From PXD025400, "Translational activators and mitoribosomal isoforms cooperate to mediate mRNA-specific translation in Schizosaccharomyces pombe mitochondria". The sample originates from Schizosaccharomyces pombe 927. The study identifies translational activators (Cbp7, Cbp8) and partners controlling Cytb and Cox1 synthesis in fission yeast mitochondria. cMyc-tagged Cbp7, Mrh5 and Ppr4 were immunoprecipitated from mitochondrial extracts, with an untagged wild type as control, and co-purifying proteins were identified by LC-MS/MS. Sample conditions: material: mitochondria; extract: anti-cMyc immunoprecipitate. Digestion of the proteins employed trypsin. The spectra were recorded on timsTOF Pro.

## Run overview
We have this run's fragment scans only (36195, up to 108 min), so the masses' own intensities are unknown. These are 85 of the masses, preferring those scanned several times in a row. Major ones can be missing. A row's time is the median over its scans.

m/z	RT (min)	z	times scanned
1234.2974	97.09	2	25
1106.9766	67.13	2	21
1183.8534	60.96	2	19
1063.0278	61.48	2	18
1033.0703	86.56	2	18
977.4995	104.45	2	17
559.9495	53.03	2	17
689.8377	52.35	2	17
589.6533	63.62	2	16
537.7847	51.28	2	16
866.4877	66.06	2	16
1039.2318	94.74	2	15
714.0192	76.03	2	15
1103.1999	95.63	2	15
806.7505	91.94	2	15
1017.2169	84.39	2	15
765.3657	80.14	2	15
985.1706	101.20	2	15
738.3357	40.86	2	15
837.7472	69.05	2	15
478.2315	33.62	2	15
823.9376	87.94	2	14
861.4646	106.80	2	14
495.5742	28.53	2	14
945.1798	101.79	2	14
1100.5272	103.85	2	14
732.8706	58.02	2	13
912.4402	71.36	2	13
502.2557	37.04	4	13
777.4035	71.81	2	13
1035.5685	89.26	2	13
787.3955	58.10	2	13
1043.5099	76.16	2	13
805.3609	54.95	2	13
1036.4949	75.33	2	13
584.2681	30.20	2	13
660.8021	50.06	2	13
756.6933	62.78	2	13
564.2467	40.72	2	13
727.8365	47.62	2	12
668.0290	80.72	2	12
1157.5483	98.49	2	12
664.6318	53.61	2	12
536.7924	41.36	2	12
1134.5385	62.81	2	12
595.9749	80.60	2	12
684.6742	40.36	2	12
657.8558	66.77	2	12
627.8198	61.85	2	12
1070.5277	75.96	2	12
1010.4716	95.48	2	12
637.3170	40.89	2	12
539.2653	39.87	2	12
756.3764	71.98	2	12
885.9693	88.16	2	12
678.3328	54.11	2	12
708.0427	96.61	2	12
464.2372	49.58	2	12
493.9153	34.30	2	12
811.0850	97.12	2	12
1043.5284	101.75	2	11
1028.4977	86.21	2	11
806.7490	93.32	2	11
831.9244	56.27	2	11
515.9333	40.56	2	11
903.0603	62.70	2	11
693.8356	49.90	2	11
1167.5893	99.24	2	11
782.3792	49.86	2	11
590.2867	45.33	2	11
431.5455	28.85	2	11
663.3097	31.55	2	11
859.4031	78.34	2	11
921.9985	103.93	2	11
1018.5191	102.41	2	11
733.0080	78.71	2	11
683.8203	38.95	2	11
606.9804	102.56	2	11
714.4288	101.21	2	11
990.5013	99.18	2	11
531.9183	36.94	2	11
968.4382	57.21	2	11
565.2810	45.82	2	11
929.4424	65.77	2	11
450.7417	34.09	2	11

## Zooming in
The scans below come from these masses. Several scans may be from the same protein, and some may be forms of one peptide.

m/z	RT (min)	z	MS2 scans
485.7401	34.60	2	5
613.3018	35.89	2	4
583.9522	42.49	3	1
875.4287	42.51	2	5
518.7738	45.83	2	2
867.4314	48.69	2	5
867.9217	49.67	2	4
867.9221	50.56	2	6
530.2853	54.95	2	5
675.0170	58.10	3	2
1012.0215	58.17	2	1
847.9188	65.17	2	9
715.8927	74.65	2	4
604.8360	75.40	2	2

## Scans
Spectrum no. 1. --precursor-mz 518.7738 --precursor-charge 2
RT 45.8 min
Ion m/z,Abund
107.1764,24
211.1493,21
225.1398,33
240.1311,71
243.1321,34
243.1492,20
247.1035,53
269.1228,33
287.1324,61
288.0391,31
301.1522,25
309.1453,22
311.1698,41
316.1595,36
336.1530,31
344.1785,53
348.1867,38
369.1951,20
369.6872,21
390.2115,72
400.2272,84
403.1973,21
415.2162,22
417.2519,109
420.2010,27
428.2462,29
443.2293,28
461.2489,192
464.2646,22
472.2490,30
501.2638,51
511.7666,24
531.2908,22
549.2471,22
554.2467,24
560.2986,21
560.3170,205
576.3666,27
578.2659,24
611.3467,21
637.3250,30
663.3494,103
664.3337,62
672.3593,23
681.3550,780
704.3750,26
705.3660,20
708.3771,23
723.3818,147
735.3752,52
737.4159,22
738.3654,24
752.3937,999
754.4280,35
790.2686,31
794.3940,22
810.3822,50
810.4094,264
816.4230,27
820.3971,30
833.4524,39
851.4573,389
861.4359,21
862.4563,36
Peaks accounted for: 417.25: y3; 681.36: y5; 752.39: y6; 851.46: y7; 287.13: y2-NH3; 501.26: y4-NH3; 663.35: y5-H2O; 664.33: y5-NH3; 735.38: y6-NH3; 833.45: y7-H2O; 243.13: internal-LE; 336.15: internal-AYT
Proposed sequence: ANVAYTLER
Confidence: 98%

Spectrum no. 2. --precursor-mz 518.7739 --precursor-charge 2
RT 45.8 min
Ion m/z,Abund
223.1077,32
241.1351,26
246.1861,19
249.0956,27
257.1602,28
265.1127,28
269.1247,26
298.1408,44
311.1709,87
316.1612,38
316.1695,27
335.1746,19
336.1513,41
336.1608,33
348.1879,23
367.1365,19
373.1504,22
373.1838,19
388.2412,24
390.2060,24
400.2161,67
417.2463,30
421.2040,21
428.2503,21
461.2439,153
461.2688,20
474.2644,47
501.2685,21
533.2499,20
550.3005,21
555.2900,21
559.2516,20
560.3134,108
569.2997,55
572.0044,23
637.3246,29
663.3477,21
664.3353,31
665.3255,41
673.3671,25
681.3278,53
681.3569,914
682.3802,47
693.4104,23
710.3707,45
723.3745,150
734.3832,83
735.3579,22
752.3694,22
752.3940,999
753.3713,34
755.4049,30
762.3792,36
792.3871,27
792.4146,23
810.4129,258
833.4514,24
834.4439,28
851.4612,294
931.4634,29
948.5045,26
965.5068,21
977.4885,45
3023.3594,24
Same precursor as scan 1 and at about the same time. Shared peaks include that scan's y3, y5, y6 and y7.
Peaks accounted for: 417.25: y3; 681.36: y5; 752.39: y6; 851.46: y7; 965.51: y8; 400.22: y3-NH3; 501.27: y4-NH3; 663.35: y5-H2O; 664.34: y5-NH3; 734.38: y6-H2O; 833.45: y7-H2O; 834.44: y7-NH3; 257.16: a3
Proposed sequence: ANVAYTLER
Confidence: 99%

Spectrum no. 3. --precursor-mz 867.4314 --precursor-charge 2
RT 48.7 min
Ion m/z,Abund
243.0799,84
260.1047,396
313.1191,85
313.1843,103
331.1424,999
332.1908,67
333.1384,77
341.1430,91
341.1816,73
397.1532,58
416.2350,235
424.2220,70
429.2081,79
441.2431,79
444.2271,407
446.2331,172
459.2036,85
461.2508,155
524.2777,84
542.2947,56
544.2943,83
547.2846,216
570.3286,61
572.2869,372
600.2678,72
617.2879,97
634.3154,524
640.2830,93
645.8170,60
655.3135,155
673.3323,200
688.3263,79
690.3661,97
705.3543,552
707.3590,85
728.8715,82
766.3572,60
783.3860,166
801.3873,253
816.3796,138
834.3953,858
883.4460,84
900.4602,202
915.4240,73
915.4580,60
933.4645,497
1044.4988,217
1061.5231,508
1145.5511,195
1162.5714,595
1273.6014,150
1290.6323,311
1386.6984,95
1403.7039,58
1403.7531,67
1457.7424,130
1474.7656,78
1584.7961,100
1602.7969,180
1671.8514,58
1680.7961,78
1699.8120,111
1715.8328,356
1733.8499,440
Peaks accounted for: 332.19: y3; 446.23: y4; 547.28: y5; 634.32: y6; 705.35: y7; 834.40: y8; 933.46: y9; 1061.52: y10; 1162.57: y11; 1290.63: y12; 645.82: y12^2; 1403.70: y13; 1474.77: y14; 1602.80: y15; 260.10: b2; 331.14: b3; 444.23: b4; 572.29: b5; 673.33: b6; 801.39: b7; 900.46: b8; 429.21: y4-NH3; 617.29: y6-NH3; 688.33: y7-NH3; 816.38: y8-H2O; 915.46: y9-H2O; 1044.50: y10-NH3; 1145.55: y11-NH3; 1273.60: y12-NH3; 1386.70: y13-NH3; 1457.74: y14-NH3; 728.87: y14-H2O^2; 1584.80: y15-H2O; 243.08: b2-NH3; 655.31: b6-H2O; 783.39: b7-H2O; 883.45: b8-NH3; 416.24: a4; 544.29: a5; 1733.85: p; 313.18: internal-QAL; 441.24: internal-QALQ
Proposed sequence: MQALQTQVEASTNNAK
Confidence: 99%

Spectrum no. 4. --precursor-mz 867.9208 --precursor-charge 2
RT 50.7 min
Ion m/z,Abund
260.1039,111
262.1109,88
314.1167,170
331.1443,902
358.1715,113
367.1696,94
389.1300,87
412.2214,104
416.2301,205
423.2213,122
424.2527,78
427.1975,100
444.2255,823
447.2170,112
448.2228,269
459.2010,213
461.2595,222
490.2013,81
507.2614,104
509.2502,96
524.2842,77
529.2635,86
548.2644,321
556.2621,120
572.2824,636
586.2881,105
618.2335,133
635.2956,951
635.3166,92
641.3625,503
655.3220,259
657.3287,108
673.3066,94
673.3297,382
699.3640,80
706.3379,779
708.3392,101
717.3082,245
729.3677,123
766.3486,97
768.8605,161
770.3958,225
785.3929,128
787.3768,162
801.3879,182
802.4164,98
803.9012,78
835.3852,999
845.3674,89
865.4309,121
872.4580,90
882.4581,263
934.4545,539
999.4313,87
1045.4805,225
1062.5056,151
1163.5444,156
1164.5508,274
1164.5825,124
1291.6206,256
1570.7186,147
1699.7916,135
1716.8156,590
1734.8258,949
Relative to scan 3, this peptide measures about 0.98 Da heavier. Recurring here: scan 3's b2, b3, b4, b5, b6 and b7. Shifted by that mass: scan 3's y4 to 447.22, y5 to 548.26, y6 to 635.30, y7 to 706.34, y8 to 835.39.
Peaks accounted for: 447.22: y4; 548.26: y5; 635.30: y6; 706.34: y7; 835.39: y8; 934.45: y9; 1062.51: y10; 1163.54: y11; 1291.62: y12; 260.10: b2; 331.14: b3; 444.23: b4; 572.28: b5; 673.33: b6; 801.39: b7; 1045.48: y10-NH3; 729.37: y14-H2O^2; 314.12: b3-NH3; 427.20: b4-NH3; 655.32: b6-H2O; 882.46: b8-H2O; 1570.72: b15-H2O; 416.23: a4; 1734.83: p; 358.17: internal-QTQ
Proposed sequence: MQALQTQVEASTNN[+0.9840]AK
Confidence: 55%
Next best: MQALQTQVEASTN[+0.9840]NAK, probability 45%
Positional isomers that this scan does not fully resolve.

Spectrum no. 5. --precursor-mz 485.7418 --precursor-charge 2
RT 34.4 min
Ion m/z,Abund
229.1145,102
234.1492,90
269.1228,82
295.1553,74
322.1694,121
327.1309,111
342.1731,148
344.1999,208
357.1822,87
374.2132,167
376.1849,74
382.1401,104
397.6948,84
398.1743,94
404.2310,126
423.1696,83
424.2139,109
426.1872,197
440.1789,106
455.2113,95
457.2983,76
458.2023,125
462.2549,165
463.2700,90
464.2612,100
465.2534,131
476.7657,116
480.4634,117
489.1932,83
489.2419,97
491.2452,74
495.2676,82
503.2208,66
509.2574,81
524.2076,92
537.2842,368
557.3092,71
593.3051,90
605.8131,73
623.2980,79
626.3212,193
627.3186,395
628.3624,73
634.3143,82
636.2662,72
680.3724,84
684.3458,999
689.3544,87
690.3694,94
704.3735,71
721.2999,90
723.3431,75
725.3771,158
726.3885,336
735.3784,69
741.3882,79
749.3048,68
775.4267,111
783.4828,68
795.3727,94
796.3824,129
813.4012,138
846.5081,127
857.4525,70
Peaks accounted for: 374.21: y3; 537.28: y4; 684.35: y5; 357.18: y3-NH3; 795.37: y6-NH3; 269.12: b3-H2O
Proposed sequence: ASQFYAQR
Confidence: 90%

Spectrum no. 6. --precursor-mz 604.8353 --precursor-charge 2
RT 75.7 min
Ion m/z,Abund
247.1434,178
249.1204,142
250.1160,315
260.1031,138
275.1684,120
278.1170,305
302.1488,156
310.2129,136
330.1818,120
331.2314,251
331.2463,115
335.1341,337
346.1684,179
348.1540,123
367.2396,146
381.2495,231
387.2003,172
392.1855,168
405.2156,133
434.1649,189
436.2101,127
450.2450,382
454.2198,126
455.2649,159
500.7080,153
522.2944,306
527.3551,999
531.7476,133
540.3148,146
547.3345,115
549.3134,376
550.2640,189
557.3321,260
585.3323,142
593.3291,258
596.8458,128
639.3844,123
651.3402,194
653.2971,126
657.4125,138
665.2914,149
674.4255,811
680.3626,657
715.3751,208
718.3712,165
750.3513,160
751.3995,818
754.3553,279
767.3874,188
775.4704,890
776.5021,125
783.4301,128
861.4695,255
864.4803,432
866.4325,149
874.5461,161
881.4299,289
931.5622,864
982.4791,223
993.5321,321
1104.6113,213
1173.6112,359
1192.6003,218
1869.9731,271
Peaks accounted for: 331.23: y3; 527.36: y5; 674.43: y6; 775.47: y7; 874.55: y8; 931.56: y9; 278.12: b2; 335.13: b3; 260.10: b2-H2O; 665.29: b6-NH3; 250.12: a2; 310.21: internal-PVL; 381.25: internal-PVLA; 405.22: internal-GVTF
Proposed sequence: NYGVTFPVLAK
Confidence: 99%

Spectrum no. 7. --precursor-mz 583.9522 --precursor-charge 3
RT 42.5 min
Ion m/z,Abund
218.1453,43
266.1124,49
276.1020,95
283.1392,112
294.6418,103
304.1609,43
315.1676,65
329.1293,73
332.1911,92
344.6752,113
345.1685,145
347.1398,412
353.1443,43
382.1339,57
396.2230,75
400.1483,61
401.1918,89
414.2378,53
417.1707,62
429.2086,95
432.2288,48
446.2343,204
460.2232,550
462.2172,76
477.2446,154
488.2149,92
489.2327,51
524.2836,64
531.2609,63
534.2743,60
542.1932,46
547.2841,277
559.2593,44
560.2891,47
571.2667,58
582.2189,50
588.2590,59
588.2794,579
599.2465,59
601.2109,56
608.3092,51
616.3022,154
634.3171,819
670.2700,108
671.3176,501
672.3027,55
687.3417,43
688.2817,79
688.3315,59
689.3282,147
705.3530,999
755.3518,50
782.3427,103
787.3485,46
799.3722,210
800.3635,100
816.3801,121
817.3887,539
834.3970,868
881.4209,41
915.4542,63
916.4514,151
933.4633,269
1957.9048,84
Relative to scan 3, this peptide measures about 15.99 Da heavier. Recurring here: that scan's y3, y4, y5, y6, y7, y8 and y9. Moved by the same mass: scan 3's b4 to 460.22, b5 to 588.28, b6 to 689.33, b7 to 817.39, b8 to 916.45.
Peaks accounted for: 332.19: y3; 446.23: y4; 547.28: y5; 634.32: y6; 705.35: y7; 834.40: y8; 933.46: y9; 531.26: y10^2; 276.10: b2; 347.14: b3; 460.22: b4; 588.28: b5; 689.33: b6; 817.39: b7; 916.45: b8; 315.17: y3-NH3; 429.21: y4-NH3; 616.30: y6-H2O; 687.34: y7-H2O; 688.33: y7-NH3; 816.38: y8-H2O; 915.45: y9-H2O; 283.14: b3-CH4SO; 329.13: b3-H2O; 396.22: b4-CH4SO; 524.28: b5-CH4SO; 671.32: b6-H2O; 672.30: b6-NH3; 799.37: b7-H2O; 800.36: b7-NH3; 432.23: a4; 560.29: a5; 414.24: internal-ALQT; 417.17: internal-STNN
Proposed sequence: M[+15.9949]QALQTQVEASTNNAK
Confidence: 99%

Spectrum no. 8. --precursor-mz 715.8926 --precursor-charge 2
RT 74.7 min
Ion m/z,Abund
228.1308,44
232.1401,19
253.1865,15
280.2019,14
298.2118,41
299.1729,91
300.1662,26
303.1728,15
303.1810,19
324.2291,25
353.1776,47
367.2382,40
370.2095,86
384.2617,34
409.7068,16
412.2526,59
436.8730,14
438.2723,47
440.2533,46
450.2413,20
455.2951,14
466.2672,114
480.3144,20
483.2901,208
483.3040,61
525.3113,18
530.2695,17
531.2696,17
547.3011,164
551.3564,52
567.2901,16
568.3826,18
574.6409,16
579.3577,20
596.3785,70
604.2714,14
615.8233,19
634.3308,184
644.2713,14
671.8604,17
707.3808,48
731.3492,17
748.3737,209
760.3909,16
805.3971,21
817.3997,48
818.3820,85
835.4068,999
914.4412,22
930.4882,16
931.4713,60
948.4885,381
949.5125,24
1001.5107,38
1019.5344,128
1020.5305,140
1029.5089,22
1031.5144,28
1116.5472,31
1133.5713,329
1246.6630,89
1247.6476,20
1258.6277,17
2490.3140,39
Peaks accounted for: 232.14: y2; 303.18: y3; 450.24: y4; 547.30: y5; 634.33: y6; 748.37: y7; 835.41: y8; 948.49: y9; 1019.53: y10; 1133.57: y11; 567.29: y11^2; 1246.66: y12; 298.21: b3; 412.25: b4; 483.29: b5; 596.38: b6; 530.27: y5-NH3; 731.35: y7-NH3; 817.40: y8-H2O; 818.38: y8-NH3; 930.49: y9-H2O; 931.47: y9-NH3; 1001.51: y10-H2O; 1116.55: y11-NH3; 671.86: y13-NH3^2; 280.20: b3-H2O; 466.27: b5-NH3; 579.36: b6-NH3; 384.26: a4; 455.30: a5; 568.38: a6; 707.38: p-NH3^2; 299.17: internal-LNA; 1020.53: y10 iso1
Proposed sequence: AILNAISNSPFAGR
Confidence: 99%

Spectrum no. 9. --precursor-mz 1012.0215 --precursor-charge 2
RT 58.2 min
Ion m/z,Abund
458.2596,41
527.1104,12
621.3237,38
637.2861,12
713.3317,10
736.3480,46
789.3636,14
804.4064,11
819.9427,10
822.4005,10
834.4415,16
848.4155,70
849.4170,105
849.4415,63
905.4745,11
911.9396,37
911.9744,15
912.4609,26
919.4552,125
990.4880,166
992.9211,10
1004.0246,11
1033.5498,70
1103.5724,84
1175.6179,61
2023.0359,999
Peaks accounted for: 848.42: y8; 919.46: y9; 990.49: y10; 1103.57: y11; 911.97: y17^2; 458.26: b4; 621.32: b5; 736.35: b6; 849.44: b7; 1033.55: b9; 1175.62: b11; 2023.04: p
Proposed sequence: VTKEYDLAIAAPSTTESAR
Confidence: 99%

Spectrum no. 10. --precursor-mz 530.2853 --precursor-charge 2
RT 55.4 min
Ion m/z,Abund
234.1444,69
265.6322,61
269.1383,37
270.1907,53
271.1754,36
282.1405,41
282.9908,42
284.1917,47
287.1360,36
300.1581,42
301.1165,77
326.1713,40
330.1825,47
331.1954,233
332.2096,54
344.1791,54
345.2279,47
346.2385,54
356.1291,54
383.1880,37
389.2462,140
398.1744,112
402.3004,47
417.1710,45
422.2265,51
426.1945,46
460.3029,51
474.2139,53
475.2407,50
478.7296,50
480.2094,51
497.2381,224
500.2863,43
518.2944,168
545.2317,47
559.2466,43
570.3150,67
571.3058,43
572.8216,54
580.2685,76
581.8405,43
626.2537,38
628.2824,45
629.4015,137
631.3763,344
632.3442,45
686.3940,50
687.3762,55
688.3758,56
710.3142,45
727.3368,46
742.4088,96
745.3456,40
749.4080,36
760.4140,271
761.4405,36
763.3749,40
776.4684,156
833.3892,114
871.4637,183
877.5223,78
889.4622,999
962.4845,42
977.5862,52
Peaks accounted for: 389.25: y3; 518.29: y4; 631.38: y5; 760.41: y6; 889.46: y7; 300.16: b3; 270.19: y2-H2O; 271.18: y2-NH3; 500.29: y4-H2O; 742.41: y6-H2O; 871.46: y7-H2O; 282.14: b3-H2O; 326.17: internal-LET-H2O; 344.18: internal-LET
Proposed sequence: AVEELETLR
Confidence: 99%

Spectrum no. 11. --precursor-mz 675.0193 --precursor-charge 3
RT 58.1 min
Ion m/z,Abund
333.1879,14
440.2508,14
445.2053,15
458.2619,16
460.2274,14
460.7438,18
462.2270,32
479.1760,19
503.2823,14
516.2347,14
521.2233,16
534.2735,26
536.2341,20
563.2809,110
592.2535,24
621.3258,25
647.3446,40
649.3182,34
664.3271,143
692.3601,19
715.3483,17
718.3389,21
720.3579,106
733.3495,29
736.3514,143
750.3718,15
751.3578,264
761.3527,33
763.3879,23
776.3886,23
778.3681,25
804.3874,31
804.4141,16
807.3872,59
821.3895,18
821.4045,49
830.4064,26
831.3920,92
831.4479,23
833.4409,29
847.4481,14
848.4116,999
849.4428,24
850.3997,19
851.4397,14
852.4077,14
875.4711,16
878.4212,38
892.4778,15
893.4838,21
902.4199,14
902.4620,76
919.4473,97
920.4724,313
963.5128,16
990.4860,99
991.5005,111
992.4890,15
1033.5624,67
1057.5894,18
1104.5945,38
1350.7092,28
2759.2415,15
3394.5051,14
The same neutral mass as scan 9, at another charge and at about the same time. Recurring here: scan 9's b4, b5, b6, b7, b9, y8, y9 and y10.
Peaks accounted for: 333.19: y3; 462.23: y4; 563.28: y5; 664.33: y6; 751.36: y7; 848.41: y8; 919.45: y9; 460.23: y9^2; 990.49: y10; 458.26: b4; 621.33: b5; 736.35: b6; 849.44: b7; 920.47: b8; 460.74: b8^2; 1033.56: b9; 1104.59: b10; 445.21: y4-NH3; 733.35: y7-H2O; 830.41: y8-H2O; 831.39: y8-NH3; 902.42: y9-NH3; 440.25: b4-H2O; 718.34: b6-H2O; 902.46: b8-H2O; 892.48: a8; 521.22: internal-EYDL; 536.23: internal-KEYD
Proposed sequence: VTKEYDLAIAAPSTTESAR
Confidence: 99%

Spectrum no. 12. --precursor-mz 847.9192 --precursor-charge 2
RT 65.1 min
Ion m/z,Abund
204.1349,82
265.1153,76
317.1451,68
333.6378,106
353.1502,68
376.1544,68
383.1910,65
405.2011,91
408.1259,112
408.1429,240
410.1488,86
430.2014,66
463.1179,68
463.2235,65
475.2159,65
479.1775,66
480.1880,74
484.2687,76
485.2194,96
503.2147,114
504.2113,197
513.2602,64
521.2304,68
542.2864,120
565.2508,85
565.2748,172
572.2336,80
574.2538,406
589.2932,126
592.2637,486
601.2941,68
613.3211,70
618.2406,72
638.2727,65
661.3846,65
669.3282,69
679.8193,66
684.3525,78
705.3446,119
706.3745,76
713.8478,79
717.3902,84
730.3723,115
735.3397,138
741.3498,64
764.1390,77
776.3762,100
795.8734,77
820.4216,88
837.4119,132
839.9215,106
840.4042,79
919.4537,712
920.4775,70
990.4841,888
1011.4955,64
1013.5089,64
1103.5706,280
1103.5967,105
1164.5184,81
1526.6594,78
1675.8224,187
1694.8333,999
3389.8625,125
Against scan 9, the neutral mass is about 328.20 Da lighter. Recurring here: that scan's y9, y10 and y11. Moved by the same mass: that scan's b6 to 408.14 (b3 here), b7 to 521.23 (b4 here), b9 to 705.34 (b6 here).
Peaks accounted for: 919.45: y9; 990.48: y10; 1103.57: y11; 408.14: b3; 521.23: b4; 592.26: b5; 705.34: b6; 776.38: b7; 503.21: b4-H2O; 574.25: b5-H2O; 1013.51: b10-H2O; 265.12: a2; 1694.83: p; 463.22: internal-YDLA
Proposed sequence: EYDLAIAAPSTTESAR
Confidence: 90%

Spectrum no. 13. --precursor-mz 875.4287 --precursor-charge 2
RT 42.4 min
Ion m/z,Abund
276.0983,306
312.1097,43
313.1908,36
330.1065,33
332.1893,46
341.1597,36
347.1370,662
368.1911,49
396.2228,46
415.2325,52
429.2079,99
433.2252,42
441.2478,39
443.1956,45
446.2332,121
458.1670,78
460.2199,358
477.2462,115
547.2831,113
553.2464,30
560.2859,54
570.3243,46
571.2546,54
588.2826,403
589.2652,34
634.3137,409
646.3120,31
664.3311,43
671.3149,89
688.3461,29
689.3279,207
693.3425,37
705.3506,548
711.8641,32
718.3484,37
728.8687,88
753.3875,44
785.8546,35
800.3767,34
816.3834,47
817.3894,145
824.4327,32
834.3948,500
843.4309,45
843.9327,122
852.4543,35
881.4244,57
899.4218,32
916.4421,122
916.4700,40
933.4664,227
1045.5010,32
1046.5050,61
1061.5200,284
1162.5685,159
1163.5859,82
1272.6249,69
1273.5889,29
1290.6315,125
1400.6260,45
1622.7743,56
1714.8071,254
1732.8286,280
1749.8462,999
Same neutral mass as scan 7, in a different charge state and at about the same time. The peaks in common include that scan's b8, y3, y4, y5, y6, y7, y8 and y9.
Peaks accounted for: 332.19: y3; 446.23: y4; 547.28: y5; 634.31: y6; 705.35: y7; 834.39: y8; 933.47: y9; 1061.52: y10; 1162.57: y11; 1290.63: y12; 276.10: b2; 347.14: b3; 460.22: b4; 588.28: b5; 689.33: b6; 817.39: b7; 916.44: b8; 1045.50: b9; 429.21: y4-NH3; 816.38: y8-H2O; 1272.62: y12-H2O; 1273.59: y12-NH3; 693.34: y13-H2O^2; 728.87: y14-H2O^2; 330.11: b3-NH3; 396.22: b4-CH4SO; 443.20: b4-NH3; 571.25: b5-NH3; 671.31: b6-H2O; 753.39: b7-CH4SO; 800.38: b7-NH3; 852.45: b8-CH4SO; 899.42: b8-NH3; 1400.63: b13-H2O; 560.29: a5; 843.43: p-CH4SO^2; 1749.85: p; 441.25: internal-QALQ
Proposed sequence: M[+15.9949]QALQTQVEASTNNAK
Confidence: 99%

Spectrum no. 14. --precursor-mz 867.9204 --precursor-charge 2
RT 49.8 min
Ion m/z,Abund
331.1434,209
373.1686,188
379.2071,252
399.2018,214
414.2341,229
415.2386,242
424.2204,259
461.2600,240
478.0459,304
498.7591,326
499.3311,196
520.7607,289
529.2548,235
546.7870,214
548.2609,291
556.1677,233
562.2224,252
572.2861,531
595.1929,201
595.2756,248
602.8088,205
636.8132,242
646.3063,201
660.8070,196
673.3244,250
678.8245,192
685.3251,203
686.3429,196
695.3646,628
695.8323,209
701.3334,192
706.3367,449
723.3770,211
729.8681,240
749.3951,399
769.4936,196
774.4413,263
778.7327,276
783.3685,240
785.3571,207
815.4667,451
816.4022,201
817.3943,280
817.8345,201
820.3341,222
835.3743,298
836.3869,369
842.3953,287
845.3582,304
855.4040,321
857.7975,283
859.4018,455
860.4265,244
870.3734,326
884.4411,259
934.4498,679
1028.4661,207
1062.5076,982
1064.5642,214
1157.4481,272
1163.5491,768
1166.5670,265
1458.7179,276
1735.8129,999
Peaks accounted for: 548.26: y5; 706.34: y7; 835.37: y8; 934.45: y9; 1062.51: y10; 1163.55: y11; 646.31: y12^2; 331.14: b3; 572.29: b5; 673.32: b6; 1458.72: y14-NH3; 729.87: y14-NH3^2; 783.37: b7-H2O; 859.40: p-NH3^2; 414.23: internal-ALQT
Proposed sequence: MQALQTQVEASTNN[+0.9840]AK
Confidence: 20%
Next best: MQALQTQVEASTN[+0.9840]NAK, probability 15%; another sequence or form, probability 65%
Positional isomers that this scan does not fully resolve.

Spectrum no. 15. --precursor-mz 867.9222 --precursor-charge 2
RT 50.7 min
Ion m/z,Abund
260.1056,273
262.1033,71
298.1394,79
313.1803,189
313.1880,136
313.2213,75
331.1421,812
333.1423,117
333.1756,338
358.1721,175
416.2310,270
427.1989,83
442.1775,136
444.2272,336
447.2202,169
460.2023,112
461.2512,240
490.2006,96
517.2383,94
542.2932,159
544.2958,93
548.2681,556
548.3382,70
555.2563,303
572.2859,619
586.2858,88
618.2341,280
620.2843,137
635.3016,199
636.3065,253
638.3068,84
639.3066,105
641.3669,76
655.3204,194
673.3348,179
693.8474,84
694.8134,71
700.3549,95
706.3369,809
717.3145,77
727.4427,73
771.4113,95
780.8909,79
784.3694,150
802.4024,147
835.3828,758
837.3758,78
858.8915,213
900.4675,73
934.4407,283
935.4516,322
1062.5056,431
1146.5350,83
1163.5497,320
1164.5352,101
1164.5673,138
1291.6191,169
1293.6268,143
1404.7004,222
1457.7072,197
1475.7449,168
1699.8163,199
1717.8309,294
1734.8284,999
Against scan 3, the neutral mass is about 0.98 Da heavier. Shared peaks include that scan's b2, b3, b4, b5, b6 and b8. Shifted by that mass: scan 3's y3 to 333.18, y4 to 447.22, y5 to 548.27, y6 to 635.30, y7 to 706.34.
Peaks accounted for: 333.18: y3; 447.22: y4; 548.27: y5; 635.30: y6; 706.34: y7; 835.38: y8; 934.44: y9; 1062.51: y10; 1163.55: y11; 1291.62: y12; 1404.70: y13; 1475.74: y14; 802.40: y15^2; 260.11: b2; 331.14: b3; 444.23: b4; 572.29: b5; 673.33: b6; 900.47: b8; 1146.54: y11-NH3; 693.85: y13-H2O^2; 1457.71: y14-H2O; 427.20: b4-NH3; 555.26: b5-NH3; 655.32: b6-H2O; 784.37: b7-NH3; 416.23: a4; 544.30: a5; 1734.83: p; 313.19: internal-QAL; 358.17: internal-QTQ; 935.45: y9 iso1
Proposed sequence: MQALQTQVEASTNN[+0.9840]AK
Confidence: 80%
Next best: MQALQTQVEASTN[+0.9840]NAK, probability 15%
Positional isomers that this scan does not fully resolve.

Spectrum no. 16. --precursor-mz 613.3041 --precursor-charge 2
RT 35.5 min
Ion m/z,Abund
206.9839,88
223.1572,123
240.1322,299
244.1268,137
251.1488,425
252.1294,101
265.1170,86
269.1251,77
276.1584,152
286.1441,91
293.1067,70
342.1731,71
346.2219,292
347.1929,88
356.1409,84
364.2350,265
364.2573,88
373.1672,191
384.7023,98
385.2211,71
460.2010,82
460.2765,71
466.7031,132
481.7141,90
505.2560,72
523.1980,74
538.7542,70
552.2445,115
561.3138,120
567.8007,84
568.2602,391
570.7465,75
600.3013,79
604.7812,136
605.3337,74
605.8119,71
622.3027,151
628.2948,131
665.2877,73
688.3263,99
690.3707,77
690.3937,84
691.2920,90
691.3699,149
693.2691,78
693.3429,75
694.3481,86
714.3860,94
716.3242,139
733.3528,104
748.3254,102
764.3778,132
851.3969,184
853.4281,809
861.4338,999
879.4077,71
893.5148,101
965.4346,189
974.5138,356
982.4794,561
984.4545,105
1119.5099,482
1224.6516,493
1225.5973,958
Peaks accounted for: 276.16: y2; 347.19: y3; 460.28: y4; 561.31: y5; 690.37: y6; 853.43: y7; 982.48: y8; 244.13: b2; 373.17: b3; 665.29: b5; 879.41: b7; 965.43: y8-NH3; 356.14: b3-NH3; 748.33: b6-H2O; 604.78: p-NH3^2; 1225.60: p
Proposed sequence: DKEYETLAEK
Confidence: 99%

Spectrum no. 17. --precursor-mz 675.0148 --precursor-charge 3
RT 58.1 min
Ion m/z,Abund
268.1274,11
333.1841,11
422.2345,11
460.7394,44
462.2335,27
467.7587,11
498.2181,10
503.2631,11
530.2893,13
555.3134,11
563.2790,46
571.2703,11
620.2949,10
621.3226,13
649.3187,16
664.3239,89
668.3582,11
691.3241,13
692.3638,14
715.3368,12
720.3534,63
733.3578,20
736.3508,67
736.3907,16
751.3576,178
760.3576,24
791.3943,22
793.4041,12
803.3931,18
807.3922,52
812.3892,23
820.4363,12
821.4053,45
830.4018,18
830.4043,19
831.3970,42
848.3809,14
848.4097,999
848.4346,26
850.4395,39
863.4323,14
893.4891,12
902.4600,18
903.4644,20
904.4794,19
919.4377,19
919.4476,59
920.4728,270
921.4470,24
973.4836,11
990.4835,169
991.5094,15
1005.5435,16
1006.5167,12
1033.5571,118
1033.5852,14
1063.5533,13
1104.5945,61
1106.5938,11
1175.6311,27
Same neutral mass as scan 9, in a different charge state and at about the same time. The peaks in common include scan 9's b5, b6, b9, b11, y8, y9 and y10.
Peaks accounted for: 333.18: y3; 462.23: y4; 563.28: y5; 664.32: y6; 751.36: y7; 848.41: y8; 919.45: y9; 990.48: y10; 621.32: b5; 736.35: b6; 920.47: b8; 460.74: b8^2; 1033.56: b9; 1104.59: b10; 1175.63: b11; 830.40: y8-H2O; 902.46: b8-H2O; 903.46: b8-H2O iso1
Proposed sequence: VTKEYDLAIAAPSTTESAR
Confidence: 99%

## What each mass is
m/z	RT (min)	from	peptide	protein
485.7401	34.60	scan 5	ASQFYAQR	SPAC9E9.04
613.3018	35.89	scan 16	DKEYETLAEK	SPAC9E9.04
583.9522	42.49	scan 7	M[+15.9949]QALQTQVEASTNNAK	SPAC9E9.04
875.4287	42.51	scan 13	M[+15.9949]QALQTQVEASTNNAK	SPAC9E9.04
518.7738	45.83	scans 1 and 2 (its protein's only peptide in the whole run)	ANVAYTLER	mrp11 (rests on one peptide)
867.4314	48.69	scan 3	MQALQTQVEASTNNAK	SPAC9E9.04
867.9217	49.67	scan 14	MQALQTQVEASTNN[+0.9840]AK (only a guess)	SPAC9E9.04, if the peptide is right
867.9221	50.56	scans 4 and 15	MQALQTQVEASTNN[+0.9840]AK (site uncertain)	SPAC9E9.04
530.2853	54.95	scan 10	AVEELETLR	SPAC9E9.04
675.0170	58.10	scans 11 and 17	VTKEYDLAIAAPSTTESAR	SPAC9E9.04
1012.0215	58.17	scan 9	VTKEYDLAIAAPSTTESAR	SPAC9E9.04
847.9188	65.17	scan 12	EYDLAIAAPSTTESAR	SPAC9E9.04
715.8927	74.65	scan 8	AILNAISNSPFAGR	SPAC9E9.04
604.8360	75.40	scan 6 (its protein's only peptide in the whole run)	NYGVTFPVLAK	gpx1 (rests on one peptide)

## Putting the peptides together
- Scans 3, 4, 5, 7, 8, 9, 10, 11, 12, 13, 15, 16 and 17: 7 peptides of Uncharacterized protein C9E9.04 (SPAC9E9.04, O14290). These scans cover residues 33-46, 72-90, 95-102, 134-158 and 165-174 of its 188 residues. Scan 14 may belong here too.